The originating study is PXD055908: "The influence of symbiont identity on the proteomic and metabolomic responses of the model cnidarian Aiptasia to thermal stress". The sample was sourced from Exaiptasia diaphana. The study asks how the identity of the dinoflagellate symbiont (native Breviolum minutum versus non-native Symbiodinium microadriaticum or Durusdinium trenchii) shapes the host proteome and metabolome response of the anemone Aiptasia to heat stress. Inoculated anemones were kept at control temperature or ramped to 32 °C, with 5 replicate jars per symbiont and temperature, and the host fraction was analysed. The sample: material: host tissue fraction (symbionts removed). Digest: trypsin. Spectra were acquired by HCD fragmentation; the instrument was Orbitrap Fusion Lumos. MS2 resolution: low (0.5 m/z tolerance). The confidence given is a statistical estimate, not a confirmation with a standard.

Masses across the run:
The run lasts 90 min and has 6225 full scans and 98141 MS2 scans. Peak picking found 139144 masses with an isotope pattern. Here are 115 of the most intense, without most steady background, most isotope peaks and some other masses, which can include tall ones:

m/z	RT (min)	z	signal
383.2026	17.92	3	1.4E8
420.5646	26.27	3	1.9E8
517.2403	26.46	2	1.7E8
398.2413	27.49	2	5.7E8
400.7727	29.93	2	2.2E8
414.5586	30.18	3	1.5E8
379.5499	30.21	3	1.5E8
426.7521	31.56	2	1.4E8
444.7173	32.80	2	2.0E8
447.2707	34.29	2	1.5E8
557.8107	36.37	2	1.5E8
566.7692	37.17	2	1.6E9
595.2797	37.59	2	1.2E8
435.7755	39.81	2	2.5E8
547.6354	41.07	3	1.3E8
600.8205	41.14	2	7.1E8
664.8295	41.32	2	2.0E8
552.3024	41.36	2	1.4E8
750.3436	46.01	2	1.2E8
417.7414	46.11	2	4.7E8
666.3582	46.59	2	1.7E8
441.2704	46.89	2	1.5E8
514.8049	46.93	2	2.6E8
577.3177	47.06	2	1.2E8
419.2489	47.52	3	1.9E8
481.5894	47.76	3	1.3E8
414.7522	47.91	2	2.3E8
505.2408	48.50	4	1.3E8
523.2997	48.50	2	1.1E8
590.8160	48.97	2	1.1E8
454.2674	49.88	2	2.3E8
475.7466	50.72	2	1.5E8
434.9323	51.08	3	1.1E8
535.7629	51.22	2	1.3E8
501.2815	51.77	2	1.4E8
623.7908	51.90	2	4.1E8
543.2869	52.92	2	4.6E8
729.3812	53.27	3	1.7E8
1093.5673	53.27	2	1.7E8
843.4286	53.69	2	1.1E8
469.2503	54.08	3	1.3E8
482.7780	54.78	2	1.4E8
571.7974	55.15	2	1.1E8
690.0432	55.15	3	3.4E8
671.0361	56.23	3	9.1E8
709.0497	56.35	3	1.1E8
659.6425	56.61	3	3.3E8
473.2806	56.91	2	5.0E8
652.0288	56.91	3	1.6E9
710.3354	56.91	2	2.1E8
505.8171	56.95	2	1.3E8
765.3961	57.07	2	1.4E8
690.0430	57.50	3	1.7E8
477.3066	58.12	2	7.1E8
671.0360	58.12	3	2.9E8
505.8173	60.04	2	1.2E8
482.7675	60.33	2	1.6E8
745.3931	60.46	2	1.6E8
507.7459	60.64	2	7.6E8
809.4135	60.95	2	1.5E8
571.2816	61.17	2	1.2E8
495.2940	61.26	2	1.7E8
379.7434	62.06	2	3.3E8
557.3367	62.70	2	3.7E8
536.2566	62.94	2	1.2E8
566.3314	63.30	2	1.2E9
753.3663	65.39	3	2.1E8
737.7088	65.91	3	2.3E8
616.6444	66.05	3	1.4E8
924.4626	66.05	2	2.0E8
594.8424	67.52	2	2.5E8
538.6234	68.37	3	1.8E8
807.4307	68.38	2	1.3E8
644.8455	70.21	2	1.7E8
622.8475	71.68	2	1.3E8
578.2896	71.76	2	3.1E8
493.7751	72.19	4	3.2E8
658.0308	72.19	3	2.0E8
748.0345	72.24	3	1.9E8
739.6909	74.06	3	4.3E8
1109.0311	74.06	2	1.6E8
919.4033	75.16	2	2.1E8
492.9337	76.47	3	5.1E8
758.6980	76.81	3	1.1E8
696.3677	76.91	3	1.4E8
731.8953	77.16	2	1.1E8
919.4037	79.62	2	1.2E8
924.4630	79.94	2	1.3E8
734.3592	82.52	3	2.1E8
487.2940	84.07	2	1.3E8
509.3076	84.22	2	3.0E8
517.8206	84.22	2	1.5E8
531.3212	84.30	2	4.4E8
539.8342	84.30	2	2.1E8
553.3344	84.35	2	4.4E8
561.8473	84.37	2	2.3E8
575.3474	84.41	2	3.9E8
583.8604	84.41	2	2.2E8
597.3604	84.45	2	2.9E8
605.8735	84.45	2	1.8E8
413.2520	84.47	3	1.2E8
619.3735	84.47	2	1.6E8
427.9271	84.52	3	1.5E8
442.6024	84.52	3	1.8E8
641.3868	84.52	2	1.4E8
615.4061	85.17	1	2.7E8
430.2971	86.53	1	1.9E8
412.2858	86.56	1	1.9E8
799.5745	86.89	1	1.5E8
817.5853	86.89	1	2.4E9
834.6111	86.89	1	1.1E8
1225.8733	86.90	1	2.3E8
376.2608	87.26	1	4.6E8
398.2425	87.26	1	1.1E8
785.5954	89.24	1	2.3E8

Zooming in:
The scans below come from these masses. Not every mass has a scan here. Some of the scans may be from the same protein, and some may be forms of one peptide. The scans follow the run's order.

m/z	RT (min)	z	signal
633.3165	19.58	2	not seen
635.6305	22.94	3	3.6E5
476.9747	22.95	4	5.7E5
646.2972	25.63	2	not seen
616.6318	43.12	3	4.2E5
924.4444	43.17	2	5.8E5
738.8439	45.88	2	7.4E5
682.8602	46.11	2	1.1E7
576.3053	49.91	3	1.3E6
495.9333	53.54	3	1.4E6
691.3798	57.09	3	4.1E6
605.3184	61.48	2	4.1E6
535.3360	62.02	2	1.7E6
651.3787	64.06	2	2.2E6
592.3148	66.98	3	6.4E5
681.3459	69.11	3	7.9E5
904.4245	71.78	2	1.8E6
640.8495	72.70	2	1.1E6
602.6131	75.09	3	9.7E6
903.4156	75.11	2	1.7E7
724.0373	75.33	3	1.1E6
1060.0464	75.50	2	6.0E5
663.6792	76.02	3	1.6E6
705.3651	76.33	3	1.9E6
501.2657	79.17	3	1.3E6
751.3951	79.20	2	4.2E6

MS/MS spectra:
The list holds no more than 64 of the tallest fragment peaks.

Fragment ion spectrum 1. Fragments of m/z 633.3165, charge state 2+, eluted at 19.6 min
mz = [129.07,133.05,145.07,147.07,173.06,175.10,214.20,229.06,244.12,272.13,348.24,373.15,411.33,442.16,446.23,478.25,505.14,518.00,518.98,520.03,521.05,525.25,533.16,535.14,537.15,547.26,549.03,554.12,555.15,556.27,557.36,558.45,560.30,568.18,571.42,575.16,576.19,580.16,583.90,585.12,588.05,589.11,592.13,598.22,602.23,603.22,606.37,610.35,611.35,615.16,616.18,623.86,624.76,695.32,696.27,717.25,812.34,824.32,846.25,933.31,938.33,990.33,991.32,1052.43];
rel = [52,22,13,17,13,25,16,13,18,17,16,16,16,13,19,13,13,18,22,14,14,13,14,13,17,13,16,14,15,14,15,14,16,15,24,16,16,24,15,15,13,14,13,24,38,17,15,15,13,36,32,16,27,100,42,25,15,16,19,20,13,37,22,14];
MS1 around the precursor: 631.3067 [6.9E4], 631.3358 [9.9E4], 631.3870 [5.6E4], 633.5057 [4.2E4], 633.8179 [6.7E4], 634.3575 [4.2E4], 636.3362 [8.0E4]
Suggested sequence: VNNNEPPQTPR (99%)
From: Uncharacterized protein (A0A913WRU1)
Matched peaks:
175.10,y1
272.13,y2
373.15,y3
598.22,y5
695.32,y6
348.24,y6++
824.32,y7
938.33,y8
1052.43,y9
583.90,y10++
214.20,b2
442.16,b4
696.27,y6 isotope

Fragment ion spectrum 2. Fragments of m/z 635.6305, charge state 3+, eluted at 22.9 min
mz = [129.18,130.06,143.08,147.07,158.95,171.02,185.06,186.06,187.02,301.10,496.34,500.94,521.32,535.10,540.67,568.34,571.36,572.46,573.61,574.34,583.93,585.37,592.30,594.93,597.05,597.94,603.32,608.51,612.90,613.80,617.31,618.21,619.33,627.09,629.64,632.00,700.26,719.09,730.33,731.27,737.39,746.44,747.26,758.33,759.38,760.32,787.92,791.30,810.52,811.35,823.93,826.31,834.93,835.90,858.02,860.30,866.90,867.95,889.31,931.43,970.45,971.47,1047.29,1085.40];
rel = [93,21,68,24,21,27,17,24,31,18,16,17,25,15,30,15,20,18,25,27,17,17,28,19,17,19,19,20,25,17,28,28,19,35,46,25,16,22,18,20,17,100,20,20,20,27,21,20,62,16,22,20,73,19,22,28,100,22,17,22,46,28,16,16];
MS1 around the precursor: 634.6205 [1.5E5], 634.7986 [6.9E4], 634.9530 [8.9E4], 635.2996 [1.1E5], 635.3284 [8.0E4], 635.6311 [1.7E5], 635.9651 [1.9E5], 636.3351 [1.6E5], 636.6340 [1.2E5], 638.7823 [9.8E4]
Suggested sequence: DAVKGDGDEEEKEDQLK (99%)
From: Translocon-associated protein subunit alpha (A0A913XXX3)
Matched peaks:
147.07,y1
760.32,y6
889.31,y7
574.34,y9++
632.00,y10++
746.44,y13++
810.52,y14++
860.30,y15++
187.02,b2
758.33,b8
759.38,b14++
129.18,y1-H2O
158.95,a2
629.64,prec-H2O+++

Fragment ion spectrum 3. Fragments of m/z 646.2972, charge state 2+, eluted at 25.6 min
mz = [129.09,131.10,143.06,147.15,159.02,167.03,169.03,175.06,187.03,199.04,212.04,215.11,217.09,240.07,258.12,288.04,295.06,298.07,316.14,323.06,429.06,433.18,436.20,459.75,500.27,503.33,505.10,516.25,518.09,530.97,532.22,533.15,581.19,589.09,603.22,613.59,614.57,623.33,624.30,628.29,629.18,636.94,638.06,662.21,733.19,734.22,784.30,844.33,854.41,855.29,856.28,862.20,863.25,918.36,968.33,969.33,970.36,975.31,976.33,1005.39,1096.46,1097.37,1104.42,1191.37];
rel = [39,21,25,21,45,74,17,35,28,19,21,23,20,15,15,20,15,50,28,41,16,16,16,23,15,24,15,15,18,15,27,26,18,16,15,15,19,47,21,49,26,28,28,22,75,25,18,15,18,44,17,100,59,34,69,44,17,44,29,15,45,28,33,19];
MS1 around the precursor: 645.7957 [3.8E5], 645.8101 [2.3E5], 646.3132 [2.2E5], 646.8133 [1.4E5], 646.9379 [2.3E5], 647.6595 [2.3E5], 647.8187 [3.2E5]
Suggested sequence: VSEIEAENEDR via the M+1 peak (99%)
From: K Homology domain-containing protein (A0A913Y9S7)
Matched peaks:
175.06,y1
533.15,y4
662.21,y5
733.19,y6
862.20,y7
975.31,y8
1104.42,y9
1191.37,y10
187.03,b2
316.14,b3
429.06,b4
169.03,b2-H2O
298.07,b3-H2O
854.41,b8-H2O
855.29,b8-NH3
159.02,a2
288.04,a3
844.33,a8 or y7-H2O
636.94,prec-H2O++
734.22,y6 isotope
856.28,b8-NH3 isotope
863.25,y7 isotope
976.33,y8 isotope

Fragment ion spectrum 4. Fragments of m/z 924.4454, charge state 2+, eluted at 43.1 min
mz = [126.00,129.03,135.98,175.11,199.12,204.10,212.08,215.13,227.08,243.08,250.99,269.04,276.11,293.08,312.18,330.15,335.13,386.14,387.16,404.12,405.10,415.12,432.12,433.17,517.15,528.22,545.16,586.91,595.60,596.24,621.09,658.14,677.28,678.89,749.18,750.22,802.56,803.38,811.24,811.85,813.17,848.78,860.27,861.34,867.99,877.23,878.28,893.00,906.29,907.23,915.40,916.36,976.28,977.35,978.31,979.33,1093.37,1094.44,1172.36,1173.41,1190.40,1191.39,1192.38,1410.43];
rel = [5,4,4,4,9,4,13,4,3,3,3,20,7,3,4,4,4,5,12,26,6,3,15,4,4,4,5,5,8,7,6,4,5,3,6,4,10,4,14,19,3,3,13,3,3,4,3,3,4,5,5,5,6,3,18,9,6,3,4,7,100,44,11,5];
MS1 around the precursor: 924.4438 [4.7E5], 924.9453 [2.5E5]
Suggested sequence: ILPNGYPDTQQSEETR (99%)
From: calcium/calmodulin-dependent protein kinase (A0A913XE59)
Matched peaks:
175.11,y1
276.11,y2
405.10,y3
621.09,y5
749.18,y6
877.23,y7
978.31,y8
1093.37,y9
1190.40,y10
677.28,y11++
1410.43,y12
811.85,y14++
227.08,b2
658.14,b6
387.16,y3-H2O
517.15,y4-NH3
860.27,y7-NH3
1172.36,y10-H2O
1173.41,y10-NH3
199.12,a2
915.40,prec-H2O++
135.98,Imm-Y
861.34,y7-NH3 isotope
979.33,y8 isotope
1094.44,y9 isotope
1191.39,y10 isotope

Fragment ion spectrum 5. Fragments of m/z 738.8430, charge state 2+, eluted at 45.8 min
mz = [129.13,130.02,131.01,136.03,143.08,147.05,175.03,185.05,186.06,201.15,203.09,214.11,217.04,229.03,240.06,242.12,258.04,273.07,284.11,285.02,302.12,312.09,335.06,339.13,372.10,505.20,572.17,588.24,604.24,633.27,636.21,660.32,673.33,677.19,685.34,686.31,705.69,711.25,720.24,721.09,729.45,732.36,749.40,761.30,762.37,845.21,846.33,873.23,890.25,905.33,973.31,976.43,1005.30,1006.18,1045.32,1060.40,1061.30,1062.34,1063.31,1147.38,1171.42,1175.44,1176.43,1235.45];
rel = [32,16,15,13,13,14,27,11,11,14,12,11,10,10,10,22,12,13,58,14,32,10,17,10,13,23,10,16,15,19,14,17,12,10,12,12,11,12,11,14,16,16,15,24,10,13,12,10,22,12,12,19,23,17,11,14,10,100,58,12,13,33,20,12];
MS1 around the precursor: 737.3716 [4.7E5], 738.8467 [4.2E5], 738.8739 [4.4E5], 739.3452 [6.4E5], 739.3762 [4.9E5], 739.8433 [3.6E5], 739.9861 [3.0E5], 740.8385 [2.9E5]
Suggested sequence: DSVLGDEQQGIC[+57.0215]R (99%)
From: K Homology domain-containing protein (A0A913Y9S7)
Matched peaks:
335.06,y2
505.20,y4
633.27,y5
761.30,y6
890.25,y7
1005.30,y8
1062.34,y9
1175.44,y10
588.24,y10++
203.09,b2
302.12,b3
1045.32,y9-NH3
185.05,b2-H2O
284.11,b3-H2O
175.03,y1 or a2
762.37,y6 isotope
1006.18,y8 isotope
1063.31,y9 isotope
1176.43,y10 isotope

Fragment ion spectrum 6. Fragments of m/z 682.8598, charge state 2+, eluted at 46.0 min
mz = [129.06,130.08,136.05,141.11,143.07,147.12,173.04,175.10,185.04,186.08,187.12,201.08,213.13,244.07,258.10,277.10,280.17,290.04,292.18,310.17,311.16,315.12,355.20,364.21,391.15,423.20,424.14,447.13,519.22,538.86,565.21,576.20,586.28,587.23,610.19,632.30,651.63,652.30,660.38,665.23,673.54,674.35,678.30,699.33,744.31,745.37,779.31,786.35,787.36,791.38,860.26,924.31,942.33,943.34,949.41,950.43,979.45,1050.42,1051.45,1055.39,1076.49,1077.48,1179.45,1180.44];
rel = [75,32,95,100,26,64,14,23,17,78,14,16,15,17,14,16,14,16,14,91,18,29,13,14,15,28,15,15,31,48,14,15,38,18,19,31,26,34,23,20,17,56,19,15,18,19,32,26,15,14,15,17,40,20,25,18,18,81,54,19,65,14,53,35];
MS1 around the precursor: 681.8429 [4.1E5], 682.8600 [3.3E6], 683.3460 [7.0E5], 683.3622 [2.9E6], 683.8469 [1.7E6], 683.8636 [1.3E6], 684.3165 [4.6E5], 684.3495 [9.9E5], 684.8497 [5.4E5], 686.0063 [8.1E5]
Suggested sequence: [+57.0215]-KETYSIYIYK (50%); or K[+57.0215]ETYSIYIYK (35%)
From: Histone H4 (A0A913YCL0)
Matched peaks, taking the likeliest candidate:
147.12,y1
310.17,y2
423.20,y3
586.28,y4
699.33,y5
786.35,y6
949.41,y7
1050.42,y8
1179.45,y9
186.08,b1
315.12,b2
779.31,b6
942.33,b7
1055.39,b8
129.06,y1-H2O
292.18,y2-H2O
924.31,b7-H2O
136.05,Imm-Y
587.23,y4 isotope
787.36,y6 isotope
943.34,b7 isotope
950.43,y7 isotope
1051.45,y8 isotope
1180.44,y9 isotope

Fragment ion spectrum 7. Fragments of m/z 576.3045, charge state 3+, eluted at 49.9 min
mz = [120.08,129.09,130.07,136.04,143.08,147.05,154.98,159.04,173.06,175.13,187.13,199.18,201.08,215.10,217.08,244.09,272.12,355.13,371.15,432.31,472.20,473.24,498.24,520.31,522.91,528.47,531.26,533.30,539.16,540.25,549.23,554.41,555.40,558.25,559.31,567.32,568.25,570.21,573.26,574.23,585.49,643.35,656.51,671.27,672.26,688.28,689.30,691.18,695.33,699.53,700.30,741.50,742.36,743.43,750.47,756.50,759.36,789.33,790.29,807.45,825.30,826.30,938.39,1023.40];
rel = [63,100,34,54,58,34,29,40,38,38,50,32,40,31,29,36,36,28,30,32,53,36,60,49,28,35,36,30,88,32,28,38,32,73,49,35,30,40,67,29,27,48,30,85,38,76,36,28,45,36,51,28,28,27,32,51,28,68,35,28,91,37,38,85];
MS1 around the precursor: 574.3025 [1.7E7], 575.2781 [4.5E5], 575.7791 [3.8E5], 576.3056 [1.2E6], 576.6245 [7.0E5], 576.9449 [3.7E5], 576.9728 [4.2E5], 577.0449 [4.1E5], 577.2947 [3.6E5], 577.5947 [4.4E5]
Suggested sequence: KGEQDIPGLTDTTVPR (99%)
From: 40S ribosomal protein S6 (A0A913XHB6)
Matched peaks:
175.13,y1
272.12,y2
371.15,y3
472.20,y4
573.26,y5
688.28,y6
789.33,y7
585.49,y11++
558.25,b5
671.27,b6
825.30,b8
938.39,b9
520.31,b10++
570.21,prec-H2O+++
574.23,y5 isotope
672.26,b6 isotope
689.30,y6 isotope
790.29,y7 isotope
826.30,b8 isotope

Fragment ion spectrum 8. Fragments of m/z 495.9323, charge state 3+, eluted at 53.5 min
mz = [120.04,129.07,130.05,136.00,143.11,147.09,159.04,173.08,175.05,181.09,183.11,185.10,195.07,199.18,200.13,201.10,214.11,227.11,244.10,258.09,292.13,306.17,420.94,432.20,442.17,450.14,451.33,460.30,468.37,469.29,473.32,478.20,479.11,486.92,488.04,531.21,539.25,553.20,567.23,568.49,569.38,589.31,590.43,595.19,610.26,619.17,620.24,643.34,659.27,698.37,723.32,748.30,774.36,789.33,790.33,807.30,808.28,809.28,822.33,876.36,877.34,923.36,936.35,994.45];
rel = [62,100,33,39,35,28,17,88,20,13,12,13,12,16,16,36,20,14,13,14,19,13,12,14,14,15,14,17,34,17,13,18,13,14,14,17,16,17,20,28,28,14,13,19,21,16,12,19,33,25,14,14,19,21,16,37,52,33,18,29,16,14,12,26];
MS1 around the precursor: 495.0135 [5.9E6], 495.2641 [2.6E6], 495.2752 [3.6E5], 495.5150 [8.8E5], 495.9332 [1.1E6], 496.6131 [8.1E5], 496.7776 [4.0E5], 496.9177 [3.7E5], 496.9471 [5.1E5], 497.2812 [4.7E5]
Suggested sequence: TVYQAAELALNHR (98%)
From: Peptidase S1 domain-containing protein (A0A913XSV8)
Matched peaks:
175.05,y1
539.25,y4
610.26,y5
723.32,y6
923.36,y8
994.45,y9
643.34,y11++
201.10,b2
876.36,b8
531.21,b10++
173.08,a2
136.00,Imm-Y
877.34,b8 isotope

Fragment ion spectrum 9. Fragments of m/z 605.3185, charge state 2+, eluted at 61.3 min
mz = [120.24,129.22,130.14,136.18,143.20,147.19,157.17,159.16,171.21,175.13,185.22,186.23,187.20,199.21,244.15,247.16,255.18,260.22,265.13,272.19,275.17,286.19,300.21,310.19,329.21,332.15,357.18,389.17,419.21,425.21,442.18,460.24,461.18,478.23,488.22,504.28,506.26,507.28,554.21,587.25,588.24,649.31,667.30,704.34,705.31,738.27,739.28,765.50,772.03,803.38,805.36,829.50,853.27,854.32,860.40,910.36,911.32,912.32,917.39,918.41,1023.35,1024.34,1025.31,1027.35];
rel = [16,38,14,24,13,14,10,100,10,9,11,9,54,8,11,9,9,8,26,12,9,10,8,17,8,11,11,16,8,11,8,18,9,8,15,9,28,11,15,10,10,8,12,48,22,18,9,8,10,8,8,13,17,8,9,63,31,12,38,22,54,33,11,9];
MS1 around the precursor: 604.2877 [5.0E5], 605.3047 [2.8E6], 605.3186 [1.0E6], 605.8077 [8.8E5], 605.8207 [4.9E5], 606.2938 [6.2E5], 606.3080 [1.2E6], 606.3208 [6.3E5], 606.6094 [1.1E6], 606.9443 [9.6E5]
Suggested sequence: EYGGVVVSFPR (99%)
From: K Homology domain-containing protein (A0A913Y9S7)
Matched peaks:
175.13,y1
272.19,y2
419.21,y3
803.38,y7
860.40,y8
917.39,y9
157.17,y1-H2O
255.18,y2-NH3
275.17,b2-H2O
332.15,b3-H2O
389.17,b4-H2O
265.13,a2
478.23,a5
488.22,b5-H2O or y4-H2O
506.26,y4 or b5
587.25,b6-H2O or y5-H2O
704.34,y6 or b7
120.24,Imm-F
136.18,Imm-Y
918.41,y9 isotope

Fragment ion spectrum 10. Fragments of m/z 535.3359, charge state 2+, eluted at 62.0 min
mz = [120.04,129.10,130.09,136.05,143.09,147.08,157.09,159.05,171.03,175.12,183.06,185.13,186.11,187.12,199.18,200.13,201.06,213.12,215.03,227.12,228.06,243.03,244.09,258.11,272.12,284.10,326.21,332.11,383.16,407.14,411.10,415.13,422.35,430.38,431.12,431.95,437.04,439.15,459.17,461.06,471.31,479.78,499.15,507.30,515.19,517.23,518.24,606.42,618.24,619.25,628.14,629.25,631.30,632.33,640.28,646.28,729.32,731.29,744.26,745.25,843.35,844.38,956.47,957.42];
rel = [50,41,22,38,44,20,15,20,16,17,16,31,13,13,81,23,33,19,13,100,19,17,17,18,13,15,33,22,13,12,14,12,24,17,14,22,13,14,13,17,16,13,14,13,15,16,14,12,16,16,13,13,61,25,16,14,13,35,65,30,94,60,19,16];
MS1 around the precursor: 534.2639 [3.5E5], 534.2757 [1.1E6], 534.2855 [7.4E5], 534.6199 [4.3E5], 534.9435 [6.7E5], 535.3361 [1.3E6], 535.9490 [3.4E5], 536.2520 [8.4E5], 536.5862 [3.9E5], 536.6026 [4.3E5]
Suggested sequence: ILVLGLEGAGK (98%)
From: ADP-ribosylation factor-like protein 3 (A0A913XFU2)
Matched peaks:
147.08,y1
332.11,y4
461.06,y5
631.30,y7
744.26,y8
843.35,y9
956.47,y10
227.12,b2
326.21,b3
439.15,b4
129.10,y1-H2O
258.11,y3-NH3
199.18,a2
632.33,y7 isotope
745.25,y8 isotope
844.38,y9 isotope

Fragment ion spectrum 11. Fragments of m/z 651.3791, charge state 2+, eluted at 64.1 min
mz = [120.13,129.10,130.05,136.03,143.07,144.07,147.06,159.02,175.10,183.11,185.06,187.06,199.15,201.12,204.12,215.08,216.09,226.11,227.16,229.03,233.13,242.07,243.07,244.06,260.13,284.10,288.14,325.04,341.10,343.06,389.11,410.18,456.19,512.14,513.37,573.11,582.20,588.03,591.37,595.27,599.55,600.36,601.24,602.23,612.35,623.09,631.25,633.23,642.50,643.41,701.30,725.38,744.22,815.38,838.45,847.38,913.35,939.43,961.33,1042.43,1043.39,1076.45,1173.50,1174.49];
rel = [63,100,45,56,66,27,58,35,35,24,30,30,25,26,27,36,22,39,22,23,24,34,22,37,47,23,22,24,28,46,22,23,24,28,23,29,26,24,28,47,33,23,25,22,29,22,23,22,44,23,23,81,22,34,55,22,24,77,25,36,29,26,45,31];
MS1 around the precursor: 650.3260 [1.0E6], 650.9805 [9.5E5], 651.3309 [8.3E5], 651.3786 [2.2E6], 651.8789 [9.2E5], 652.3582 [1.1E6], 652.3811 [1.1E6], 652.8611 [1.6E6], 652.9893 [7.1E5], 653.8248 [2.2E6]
Suggested sequence: KPDFLQLAELK (99%)
From: Uncharacterized protein (A0A913XXC0)
Matched peaks:
147.06,y1
260.13,y2
389.11,y3
701.30,y6
1076.45,y9
1173.50,y10
226.11,b2
341.10,b3
601.24,b5
913.35,b8
1042.43,b9
129.10,y1-H2O
242.07,y2-H2O
642.50,prec-H2O++
120.13,Imm-F
1043.39,b9 isotope
1174.49,y10 isotope

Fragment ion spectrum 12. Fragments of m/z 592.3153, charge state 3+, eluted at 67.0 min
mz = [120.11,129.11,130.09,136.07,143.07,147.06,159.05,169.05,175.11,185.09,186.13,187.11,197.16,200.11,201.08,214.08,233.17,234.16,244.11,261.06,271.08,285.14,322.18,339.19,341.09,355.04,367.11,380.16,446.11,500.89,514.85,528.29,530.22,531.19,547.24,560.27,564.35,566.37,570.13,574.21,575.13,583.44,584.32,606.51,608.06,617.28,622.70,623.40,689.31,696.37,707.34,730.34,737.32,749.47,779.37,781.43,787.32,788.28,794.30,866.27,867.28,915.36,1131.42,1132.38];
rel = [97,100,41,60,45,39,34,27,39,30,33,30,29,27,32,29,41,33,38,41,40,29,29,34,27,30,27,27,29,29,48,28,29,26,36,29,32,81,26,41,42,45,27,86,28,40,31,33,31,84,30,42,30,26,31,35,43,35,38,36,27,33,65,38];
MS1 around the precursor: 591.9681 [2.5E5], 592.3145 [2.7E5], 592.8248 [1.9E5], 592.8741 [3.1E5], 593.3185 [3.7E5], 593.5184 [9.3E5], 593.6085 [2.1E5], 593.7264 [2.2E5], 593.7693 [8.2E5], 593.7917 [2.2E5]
Suggested sequence: VNGLFISEQGLSHFAR (99%)
From: Dynamin N-terminal domain-containing protein (A0A913XXL3)
Matched peaks:
175.11,y1
530.22,y4
617.28,y5
730.34,y6
787.32,y7
915.36,y8
1131.42,y10
566.37,y10++
622.70,y11++
696.37,y12++
781.43,y14++
214.08,b2
271.08,b3
623.40,b12++
367.11,b4-NH3
186.13,a2
197.16,y3++ or b2-NH3
120.11,Imm-F
1132.38,y10 isotope

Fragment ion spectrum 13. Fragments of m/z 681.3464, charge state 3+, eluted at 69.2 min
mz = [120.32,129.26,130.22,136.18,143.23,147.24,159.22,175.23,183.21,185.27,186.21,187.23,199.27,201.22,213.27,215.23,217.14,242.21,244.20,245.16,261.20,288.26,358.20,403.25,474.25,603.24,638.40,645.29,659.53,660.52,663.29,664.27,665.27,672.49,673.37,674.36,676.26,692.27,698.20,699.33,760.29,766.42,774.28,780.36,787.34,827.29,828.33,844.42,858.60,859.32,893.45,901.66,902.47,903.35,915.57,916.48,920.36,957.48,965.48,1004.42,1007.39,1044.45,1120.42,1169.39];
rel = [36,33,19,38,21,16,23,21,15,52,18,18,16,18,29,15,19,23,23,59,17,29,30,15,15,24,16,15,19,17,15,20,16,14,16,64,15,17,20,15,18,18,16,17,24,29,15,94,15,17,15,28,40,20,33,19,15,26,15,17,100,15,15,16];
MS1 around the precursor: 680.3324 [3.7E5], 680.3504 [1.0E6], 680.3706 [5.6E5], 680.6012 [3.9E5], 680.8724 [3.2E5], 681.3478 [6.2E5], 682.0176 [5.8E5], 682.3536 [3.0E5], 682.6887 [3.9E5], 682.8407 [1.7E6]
Suggested sequence: VILGEFDVDNIEGHEVTR (70%)
From: Uncharacterized protein (A0A913WPL7), if the peptide is right
Matched peaks:
175.23,y1
698.20,y6
827.29,y7
1169.39,y10
859.32,y15++
915.57,y16++
213.27,b2
659.53,b6
774.28,b7
358.20,y3-NH3
185.27,a2
692.27,y12++ or b13-H2O++
120.32,Imm-F
828.33,y7 isotope

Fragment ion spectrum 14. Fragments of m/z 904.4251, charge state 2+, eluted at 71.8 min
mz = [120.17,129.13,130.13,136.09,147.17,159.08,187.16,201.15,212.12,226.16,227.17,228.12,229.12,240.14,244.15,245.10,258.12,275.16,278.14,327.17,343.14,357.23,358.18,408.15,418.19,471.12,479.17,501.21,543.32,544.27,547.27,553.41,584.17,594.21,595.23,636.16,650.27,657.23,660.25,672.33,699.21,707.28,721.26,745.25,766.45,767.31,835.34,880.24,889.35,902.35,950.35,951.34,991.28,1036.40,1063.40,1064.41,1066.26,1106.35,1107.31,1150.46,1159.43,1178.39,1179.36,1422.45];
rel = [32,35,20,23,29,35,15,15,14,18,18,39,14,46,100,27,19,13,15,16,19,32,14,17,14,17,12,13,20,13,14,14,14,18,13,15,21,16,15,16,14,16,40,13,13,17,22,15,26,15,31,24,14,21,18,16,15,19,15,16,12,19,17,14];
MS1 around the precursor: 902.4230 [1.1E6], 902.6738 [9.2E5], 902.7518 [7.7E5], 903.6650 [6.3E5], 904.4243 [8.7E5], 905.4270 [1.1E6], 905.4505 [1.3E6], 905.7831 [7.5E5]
Suggested sequence: GTVQDEDIDYEWLPK (99%)
From: Translocon-associated protein subunit alpha (A0A913XXX3)
Matched peaks:
147.17,y1
244.15,y2
357.23,y3
543.32,y4
672.33,y5
835.34,y6
950.35,y7
1063.40,y8
258.12,b3
501.21,b5
745.25,b7
129.13,y1-H2O
226.16,y2-H2O
227.17,y2-NH3
240.14,b3-H2O
136.09,Imm-Y

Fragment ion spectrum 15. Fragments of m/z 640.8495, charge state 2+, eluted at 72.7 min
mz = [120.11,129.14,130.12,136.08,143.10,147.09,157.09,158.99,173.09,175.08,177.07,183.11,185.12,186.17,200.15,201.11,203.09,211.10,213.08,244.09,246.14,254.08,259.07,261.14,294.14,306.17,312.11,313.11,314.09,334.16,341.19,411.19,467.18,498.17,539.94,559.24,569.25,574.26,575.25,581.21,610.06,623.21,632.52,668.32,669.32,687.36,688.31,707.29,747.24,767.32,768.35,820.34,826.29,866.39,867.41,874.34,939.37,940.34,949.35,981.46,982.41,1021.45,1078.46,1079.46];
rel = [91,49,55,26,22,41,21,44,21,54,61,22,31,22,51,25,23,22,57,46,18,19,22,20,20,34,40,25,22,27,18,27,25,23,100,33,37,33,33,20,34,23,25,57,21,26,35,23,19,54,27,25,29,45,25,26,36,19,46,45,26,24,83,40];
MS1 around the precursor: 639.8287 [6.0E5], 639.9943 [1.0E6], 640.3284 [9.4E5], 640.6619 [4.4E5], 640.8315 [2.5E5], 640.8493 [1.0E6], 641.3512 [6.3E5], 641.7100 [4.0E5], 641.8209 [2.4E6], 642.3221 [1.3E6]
Suggested sequence: TTPDVVVAFGFK (99%)
From: 40S ribosomal protein S24 (A0A913WTP6)
Matched peaks:
147.09,y1
294.14,y2
498.17,y4
569.25,y5
668.32,y6
767.32,y7
866.39,y8
981.46,y9
1078.46,y10
539.94,y10++
203.09,b2
334.16,y3-NH3
185.12,b2-H2O
175.08,a2
120.11,Imm-F
669.32,y6 isotope
768.35,y7 isotope
867.41,y8 isotope
982.41,y9 isotope
1079.46,y10 isotope

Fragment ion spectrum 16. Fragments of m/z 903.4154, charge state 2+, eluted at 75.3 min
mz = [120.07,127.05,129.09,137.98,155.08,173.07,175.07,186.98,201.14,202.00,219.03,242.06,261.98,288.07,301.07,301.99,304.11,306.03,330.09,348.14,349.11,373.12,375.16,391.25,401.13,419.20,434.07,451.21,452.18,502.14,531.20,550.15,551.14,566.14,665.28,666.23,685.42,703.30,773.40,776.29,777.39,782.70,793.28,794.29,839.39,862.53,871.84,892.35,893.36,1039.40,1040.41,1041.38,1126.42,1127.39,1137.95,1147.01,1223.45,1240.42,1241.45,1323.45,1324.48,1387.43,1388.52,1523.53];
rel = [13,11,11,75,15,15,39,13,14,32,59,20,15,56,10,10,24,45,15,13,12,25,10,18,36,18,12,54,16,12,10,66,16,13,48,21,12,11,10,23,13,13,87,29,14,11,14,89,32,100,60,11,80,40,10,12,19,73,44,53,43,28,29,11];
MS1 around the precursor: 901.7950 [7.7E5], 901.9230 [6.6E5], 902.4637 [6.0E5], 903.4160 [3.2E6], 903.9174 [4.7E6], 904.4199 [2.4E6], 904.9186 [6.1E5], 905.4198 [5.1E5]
Suggested sequence: AM[+15.9949]SIM[+15.9949]NSFVQDVFER (99%)
From: Histone H4 (A0A913YCL0)
Matched peaks:
175.07,y1
304.11,y2
451.21,y3
550.15,y4
665.28,y5
793.28,y6
892.35,y7
1039.40,y8
1126.42,y9
1240.42,y10
1387.43,y11
219.03,b2
306.03,b3
419.20,b4
566.14,b5
434.07,y3-NH3
776.29,y6-NH3
1223.45,y10-NH3
288.07,b3-H2O
401.13,b4-H2O
120.07,Imm-F
452.18,y3 isotope
551.14,y4 isotope
666.23,y5 isotope
777.39,y6-NH3 isotope
893.36,y7 isotope
1040.41,y8 isotope
1127.39,y9 isotope
1241.45,y10 isotope
1388.52,y11 isotope

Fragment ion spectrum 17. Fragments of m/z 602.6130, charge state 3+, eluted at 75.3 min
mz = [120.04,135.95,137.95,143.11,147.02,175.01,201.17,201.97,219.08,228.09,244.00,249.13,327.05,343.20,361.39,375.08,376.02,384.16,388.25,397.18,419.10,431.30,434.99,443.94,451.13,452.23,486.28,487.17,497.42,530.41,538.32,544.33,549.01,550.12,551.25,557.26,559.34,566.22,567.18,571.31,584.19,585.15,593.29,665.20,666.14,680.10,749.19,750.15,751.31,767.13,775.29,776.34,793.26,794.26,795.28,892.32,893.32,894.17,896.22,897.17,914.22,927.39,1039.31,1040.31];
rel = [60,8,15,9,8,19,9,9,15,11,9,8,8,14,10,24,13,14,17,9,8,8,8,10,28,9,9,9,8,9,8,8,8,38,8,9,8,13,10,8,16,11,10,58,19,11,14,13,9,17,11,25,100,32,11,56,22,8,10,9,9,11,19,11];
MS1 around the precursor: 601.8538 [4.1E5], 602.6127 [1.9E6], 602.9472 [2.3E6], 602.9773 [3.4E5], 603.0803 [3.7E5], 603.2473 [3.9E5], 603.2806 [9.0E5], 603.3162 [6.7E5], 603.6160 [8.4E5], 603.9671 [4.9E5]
The same neutral mass as scan 16, in a different charge state and at about the same time. Shared peaks include that scan's b5, y1, y3, y4, y5, y6, y7 and y8.
Suggested sequence: AM[+15.9949]SIM[+15.9949]NSFVQDVFER (99%)
From: Histone H4 (A0A913YCL0)
Matched peaks:
175.01,y1
451.13,y3
550.12,y4
665.20,y5
793.26,y6
397.18,y6++
892.32,y7
1039.31,y8
219.08,b2
419.10,b4
566.22,b5
680.10,b6
767.13,b7
384.16,b7++
914.22,b8
571.31,b10++
775.29,y6-H2O
749.19,b7-H2O
375.08,b7-H2O++
896.22,b8-H2O
120.04,Imm-F
452.23,y3 isotope
551.25,y4 isotope
666.14,y5 isotope
893.32,y7 isotope
1040.31,y8 isotope

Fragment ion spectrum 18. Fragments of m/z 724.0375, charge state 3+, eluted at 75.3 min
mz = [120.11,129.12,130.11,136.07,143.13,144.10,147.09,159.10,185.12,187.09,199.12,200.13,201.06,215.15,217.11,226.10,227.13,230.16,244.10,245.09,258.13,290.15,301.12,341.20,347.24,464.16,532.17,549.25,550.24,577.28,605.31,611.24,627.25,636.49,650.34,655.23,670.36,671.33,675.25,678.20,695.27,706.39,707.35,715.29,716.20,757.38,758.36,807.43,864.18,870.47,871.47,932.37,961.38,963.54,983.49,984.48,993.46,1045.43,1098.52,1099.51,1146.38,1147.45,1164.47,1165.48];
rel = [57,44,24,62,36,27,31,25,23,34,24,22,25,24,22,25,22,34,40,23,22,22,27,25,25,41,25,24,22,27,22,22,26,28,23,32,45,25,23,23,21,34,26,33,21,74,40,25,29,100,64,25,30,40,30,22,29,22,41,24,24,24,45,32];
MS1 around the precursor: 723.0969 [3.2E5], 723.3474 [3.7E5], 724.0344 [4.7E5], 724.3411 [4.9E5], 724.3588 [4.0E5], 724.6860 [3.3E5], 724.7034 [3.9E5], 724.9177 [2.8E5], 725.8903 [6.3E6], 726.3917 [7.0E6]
Suggested sequence: DEQALLAAH[+57.0215]PPFSFQNLSK (35%)
From: Peptidase S1 domain-containing protein (A0A913XSV8), if the peptide is right
Matched peaks:
147.09,y1
347.24,y3
1164.47,y10
715.29,y12++
807.43,y14++
864.18,y15++
963.54,y17++
670.36,b6
129.12,y1-H2O
217.11,a2 or y2-NH3
120.11,Imm-F
671.33,b6 isotope
1165.48,y10 isotope

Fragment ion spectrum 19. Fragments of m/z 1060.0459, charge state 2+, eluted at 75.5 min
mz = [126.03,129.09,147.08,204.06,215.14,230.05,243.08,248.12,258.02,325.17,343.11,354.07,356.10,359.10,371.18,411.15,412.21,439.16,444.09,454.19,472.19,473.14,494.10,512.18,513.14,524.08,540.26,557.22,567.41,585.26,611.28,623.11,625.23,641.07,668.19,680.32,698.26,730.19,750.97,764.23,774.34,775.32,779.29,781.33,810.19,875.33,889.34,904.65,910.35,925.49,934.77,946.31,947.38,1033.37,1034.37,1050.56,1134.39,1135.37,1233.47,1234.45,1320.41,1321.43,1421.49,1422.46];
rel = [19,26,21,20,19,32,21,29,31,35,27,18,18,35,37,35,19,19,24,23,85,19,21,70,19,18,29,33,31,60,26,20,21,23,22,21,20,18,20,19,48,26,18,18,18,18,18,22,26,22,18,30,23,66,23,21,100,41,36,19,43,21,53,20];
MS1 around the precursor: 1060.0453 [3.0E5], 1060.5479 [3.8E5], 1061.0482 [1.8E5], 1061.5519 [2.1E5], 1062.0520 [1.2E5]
Suggested sequence: LTQELLTSVTSGDYVTYTK (99%)
From: calcium/calmodulin-dependent protein kinase (A0A913XE59)
Matched peaks:
147.08,y1
248.12,y2
411.15,y3
512.18,y4
611.28,y5
774.34,y6
889.34,y7
946.31,y8
1033.37,y9
1134.39,y10
1233.47,y11
1320.41,y12
1421.49,y13
215.14,b2
343.11,b3
472.19,b4
585.26,b5
698.26,b6
129.09,y1-H2O
230.05,y2-H2O
494.10,y4-H2O
325.17,b3-H2O
454.19,b4-H2O
680.32,b6-H2O
781.33,b7-H2O
444.09,a4
557.22,a5
473.14,b4 isotope
513.14,y4 isotope
775.32,y6 isotope
947.38,y8 isotope
1034.37,y9 isotope
1135.37,y10 isotope
1234.45,y11 isotope
1321.43,y12 isotope
1422.46,y13 isotope

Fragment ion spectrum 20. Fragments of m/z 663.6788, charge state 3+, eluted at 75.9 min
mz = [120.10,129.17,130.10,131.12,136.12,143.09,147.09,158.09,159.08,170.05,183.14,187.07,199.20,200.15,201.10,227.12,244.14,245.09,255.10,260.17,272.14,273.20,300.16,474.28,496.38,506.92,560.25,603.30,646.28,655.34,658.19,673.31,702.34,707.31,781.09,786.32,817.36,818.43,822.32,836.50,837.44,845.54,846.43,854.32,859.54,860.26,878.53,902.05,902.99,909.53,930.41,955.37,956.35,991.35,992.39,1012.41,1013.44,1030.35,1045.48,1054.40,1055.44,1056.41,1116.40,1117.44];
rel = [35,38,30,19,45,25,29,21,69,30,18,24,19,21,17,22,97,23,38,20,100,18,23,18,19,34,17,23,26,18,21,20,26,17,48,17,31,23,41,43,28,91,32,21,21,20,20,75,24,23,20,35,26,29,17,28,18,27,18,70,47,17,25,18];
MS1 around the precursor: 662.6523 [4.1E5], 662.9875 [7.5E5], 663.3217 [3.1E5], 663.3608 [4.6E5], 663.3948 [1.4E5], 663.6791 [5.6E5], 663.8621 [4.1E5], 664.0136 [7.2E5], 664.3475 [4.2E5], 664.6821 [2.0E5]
Suggested sequence: WLENSDKADLDVETLLK (99%)
From: legumain (A0A913Y711)
Matched peaks:
147.09,y1
260.17,y2
474.28,y4
603.30,y5
702.34,y6
817.36,y7
930.41,y8
1045.48,y9
781.09,y14++
845.54,y15++
902.05,y16++
300.16,b2
129.17,y1-H2O
272.14,a2
159.08,Imm-W

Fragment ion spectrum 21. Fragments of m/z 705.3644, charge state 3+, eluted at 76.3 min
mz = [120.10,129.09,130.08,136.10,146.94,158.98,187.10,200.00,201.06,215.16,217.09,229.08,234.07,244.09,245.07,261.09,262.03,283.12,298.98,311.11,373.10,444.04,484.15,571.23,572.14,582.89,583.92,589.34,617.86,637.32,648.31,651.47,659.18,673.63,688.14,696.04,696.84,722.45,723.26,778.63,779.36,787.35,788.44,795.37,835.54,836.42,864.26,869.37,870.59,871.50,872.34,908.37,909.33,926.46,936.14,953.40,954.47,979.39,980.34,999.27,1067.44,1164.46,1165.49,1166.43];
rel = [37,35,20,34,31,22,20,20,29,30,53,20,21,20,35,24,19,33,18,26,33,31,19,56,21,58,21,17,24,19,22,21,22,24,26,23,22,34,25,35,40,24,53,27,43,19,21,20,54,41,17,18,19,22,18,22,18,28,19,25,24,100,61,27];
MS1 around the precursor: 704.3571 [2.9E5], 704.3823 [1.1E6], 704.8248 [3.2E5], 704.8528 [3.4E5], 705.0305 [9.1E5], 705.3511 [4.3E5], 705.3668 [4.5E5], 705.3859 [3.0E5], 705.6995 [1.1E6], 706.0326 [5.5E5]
Suggested sequence: DEQALLAAHPPFSFQNLSK via the M+1 peak (99%)
From: Peptidase S1 domain-containing protein (A0A913XSV8)
Matched peaks:
146.94,y1
234.07,y2
589.34,y5
1067.44,y9
1164.46,y10
582.89,y10++
651.47,y11++
722.45,y13++
779.36,y14++
835.54,y15++
870.59,y16++
999.27,y18++
245.07,b2
373.10,b3
444.04,b4
129.09,y1-H2O
953.40,y8-NH3
795.37,b8-NH3
217.09,a2
120.10,Imm-F
1165.49,y10 isotope

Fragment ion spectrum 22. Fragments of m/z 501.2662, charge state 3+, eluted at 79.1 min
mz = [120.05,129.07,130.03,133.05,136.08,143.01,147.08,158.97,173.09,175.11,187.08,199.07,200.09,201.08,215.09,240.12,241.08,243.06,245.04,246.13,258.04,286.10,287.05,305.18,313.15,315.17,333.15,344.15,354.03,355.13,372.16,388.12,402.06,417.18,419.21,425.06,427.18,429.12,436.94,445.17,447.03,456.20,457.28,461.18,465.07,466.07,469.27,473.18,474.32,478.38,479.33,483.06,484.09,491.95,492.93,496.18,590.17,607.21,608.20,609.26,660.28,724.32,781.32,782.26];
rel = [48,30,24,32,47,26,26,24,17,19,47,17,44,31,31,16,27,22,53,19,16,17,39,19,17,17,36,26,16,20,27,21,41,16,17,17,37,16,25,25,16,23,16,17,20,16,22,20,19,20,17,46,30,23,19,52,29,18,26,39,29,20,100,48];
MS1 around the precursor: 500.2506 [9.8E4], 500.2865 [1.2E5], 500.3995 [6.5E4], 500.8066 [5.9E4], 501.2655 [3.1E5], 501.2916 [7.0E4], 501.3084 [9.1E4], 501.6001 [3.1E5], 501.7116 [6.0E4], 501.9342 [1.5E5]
Suggested sequence: TLETYLGDLYSVK (99%)
From: legumain (A0A913Y711)
Matched peaks:
147.08,y1
246.13,y2
333.15,y3
496.18,y4
609.26,y5
724.32,y6
781.32,y7
215.09,b2
344.15,b3
445.17,b4
608.20,b5
129.07,y1-H2O
315.17,y3-H2O
427.18,b4-H2O
590.17,b5-H2O
187.08,a2
417.18,a4
136.08,Imm-Y
782.26,y7 isotope

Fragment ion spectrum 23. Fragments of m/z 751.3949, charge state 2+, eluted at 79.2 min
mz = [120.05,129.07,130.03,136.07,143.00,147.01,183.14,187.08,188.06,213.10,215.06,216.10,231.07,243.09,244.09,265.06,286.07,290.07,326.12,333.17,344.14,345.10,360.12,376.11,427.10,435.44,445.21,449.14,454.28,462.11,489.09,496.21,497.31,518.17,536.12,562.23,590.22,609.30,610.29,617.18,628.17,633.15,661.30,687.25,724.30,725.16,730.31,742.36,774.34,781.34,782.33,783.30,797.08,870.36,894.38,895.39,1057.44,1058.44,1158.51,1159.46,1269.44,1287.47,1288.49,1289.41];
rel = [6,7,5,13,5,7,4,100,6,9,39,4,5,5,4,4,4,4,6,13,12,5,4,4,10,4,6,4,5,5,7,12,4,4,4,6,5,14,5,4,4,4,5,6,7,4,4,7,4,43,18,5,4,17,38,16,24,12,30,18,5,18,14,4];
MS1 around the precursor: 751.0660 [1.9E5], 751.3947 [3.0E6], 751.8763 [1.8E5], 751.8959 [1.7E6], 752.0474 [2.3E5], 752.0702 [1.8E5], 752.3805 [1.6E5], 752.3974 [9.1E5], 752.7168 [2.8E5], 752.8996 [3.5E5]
Same neutral mass as scan 22, at another charge and at about the same time. Shared peaks include that scan's b3, b4, y1, y3, y4, y5, y6 and y7.
Suggested sequence: TLETYLGDLYSVK (99%)
From: legumain (A0A913Y711)
Matched peaks:
147.01,y1
333.17,y3
496.21,y4
609.30,y5
724.30,y6
781.34,y7
894.38,y8
1057.44,y9
1158.51,y10
1287.47,y11
215.06,b2
344.14,b3
445.21,b4
129.07,y1-H2O
326.12,b3-H2O
427.10,b4-H2O
590.22,b5-H2O
187.08,a2
742.36,prec-H2O++
136.07,Imm-Y
497.31,y4 isotope
610.29,y5 isotope
725.16,y6 isotope
782.33,y7 isotope
895.39,y8 isotope
1058.44,y9 isotope
1159.46,y10 isotope
1288.49,y11 isotope

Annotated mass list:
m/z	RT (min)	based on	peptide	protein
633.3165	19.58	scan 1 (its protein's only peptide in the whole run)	VNNNEPPQTPR	Uncharacterized protein (A0A913WRU1) (rests on one peptide)
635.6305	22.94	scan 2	DAVKGDGDEEEKEDQLK	Translocon-associated protein subunit alpha (A0A913XXX3)
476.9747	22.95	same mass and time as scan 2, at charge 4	DAVKGDGDEEEKEDQLK	Translocon-associated protein subunit alpha (A0A913XXX3)
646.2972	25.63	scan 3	VSEIEAENEDR via the M+1 peak	K Homology domain-containing protein (A0A913Y9S7)
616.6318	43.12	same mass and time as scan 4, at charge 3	ILPNGYPDTQQSEETR	calcium/calmodulin-dependent protein kinase (A0A913XE59)
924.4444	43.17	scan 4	ILPNGYPDTQQSEETR	calcium/calmodulin-dependent protein kinase (A0A913XE59)
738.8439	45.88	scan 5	DSVLGDEQQGIC[+57.0215]R	K Homology domain-containing protein (A0A913Y9S7)
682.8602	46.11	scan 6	[+57.0215]-KETYSIYIYK (site uncertain)	Histone H4 (A0A913YCL0)
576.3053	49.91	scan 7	KGEQDIPGLTDTTVPR	40S ribosomal protein S6 (A0A913XHB6)
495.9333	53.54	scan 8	TVYQAAELALNHR	Peptidase S1 domain-containing protein (A0A913XSV8)
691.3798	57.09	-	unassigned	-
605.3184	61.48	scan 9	EYGGVVVSFPR	K Homology domain-containing protein (A0A913Y9S7)
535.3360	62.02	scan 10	ILVLGLEGAGK	ADP-ribosylation factor-like protein 3 (A0A913XFU2)
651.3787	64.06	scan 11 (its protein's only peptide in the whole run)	KPDFLQLAELK	Uncharacterized protein (A0A913XXC0) (rests on one peptide)
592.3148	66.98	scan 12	VNGLFISEQGLSHFAR	Dynamin N-terminal domain-containing protein (A0A913XXL3)
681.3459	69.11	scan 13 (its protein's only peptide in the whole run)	VILGEFDVDNIEGHEVTR (uncertain)	Uncharacterized protein (A0A913WPL7), if the peptide is right (rests on one peptide)
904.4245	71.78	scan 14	GTVQDEDIDYEWLPK	Translocon-associated protein subunit alpha (A0A913XXX3)
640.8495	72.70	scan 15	TTPDVVVAFGFK	40S ribosomal protein S24 (A0A913WTP6)
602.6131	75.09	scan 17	AM[+15.9949]SIM[+15.9949]NSFVQDVFER	Histone H4 (A0A913YCL0)
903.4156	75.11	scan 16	AM[+15.9949]SIM[+15.9949]NSFVQDVFER	Histone H4 (A0A913YCL0)
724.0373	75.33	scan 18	DEQALLAAH[+57.0215]PPFSFQNLSK (only a guess)	Peptidase S1 domain-containing protein (A0A913XSV8), if the peptide is right
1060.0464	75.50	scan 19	LTQELLTSVTSGDYVTYTK	calcium/calmodulin-dependent protein kinase (A0A913XE59)
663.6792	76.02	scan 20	WLENSDKADLDVETLLK	legumain (A0A913Y711)
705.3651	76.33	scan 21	DEQALLAAHPPFSFQNLSK via the M+1 peak	Peptidase S1 domain-containing protein (A0A913XSV8)
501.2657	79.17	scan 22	TLETYLGDLYSVK	legumain (A0A913Y711)
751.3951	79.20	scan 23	TLETYLGDLYSVK	legumain (A0A913Y711)

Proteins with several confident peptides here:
- Scans 2 and 14: 2 peptides of Translocon-associated protein subunit alpha (A0A913XXX3). These scans cover residues 77-93 and 263-277 of its 305 residues.
- Scans 3, 5 and 9: 3 peptides of K Homology domain-containing protein (A0A913Y9S7). These scans cover residues 108-120, 841-851 and 1040-1050 of its 1298 residues.
- Scans 4 and 19: 2 peptides of calcium/calmodulin-dependent protein kinase (A0A913XE59). These scans cover residues 349-367 and 433-448 of its 469 residues.
- Scans 6, 16 and 17: 2 peptides of Histone H4 (A0A913YCL0). These scans cover residues 136-145 and 160-174 of its 227 residues.
- Scans 8 and 21: 2 peptides of Peptidase S1 domain-containing protein (A0A913XSV8). These scans cover residues 171-189 and 333-345 of its 349 residues. Scan 18 may belong here too.
- Scans 20, 22 and 23: 2 peptides of legumain (A0A913Y711). These scans cover residues 229-258 of its 442 residues.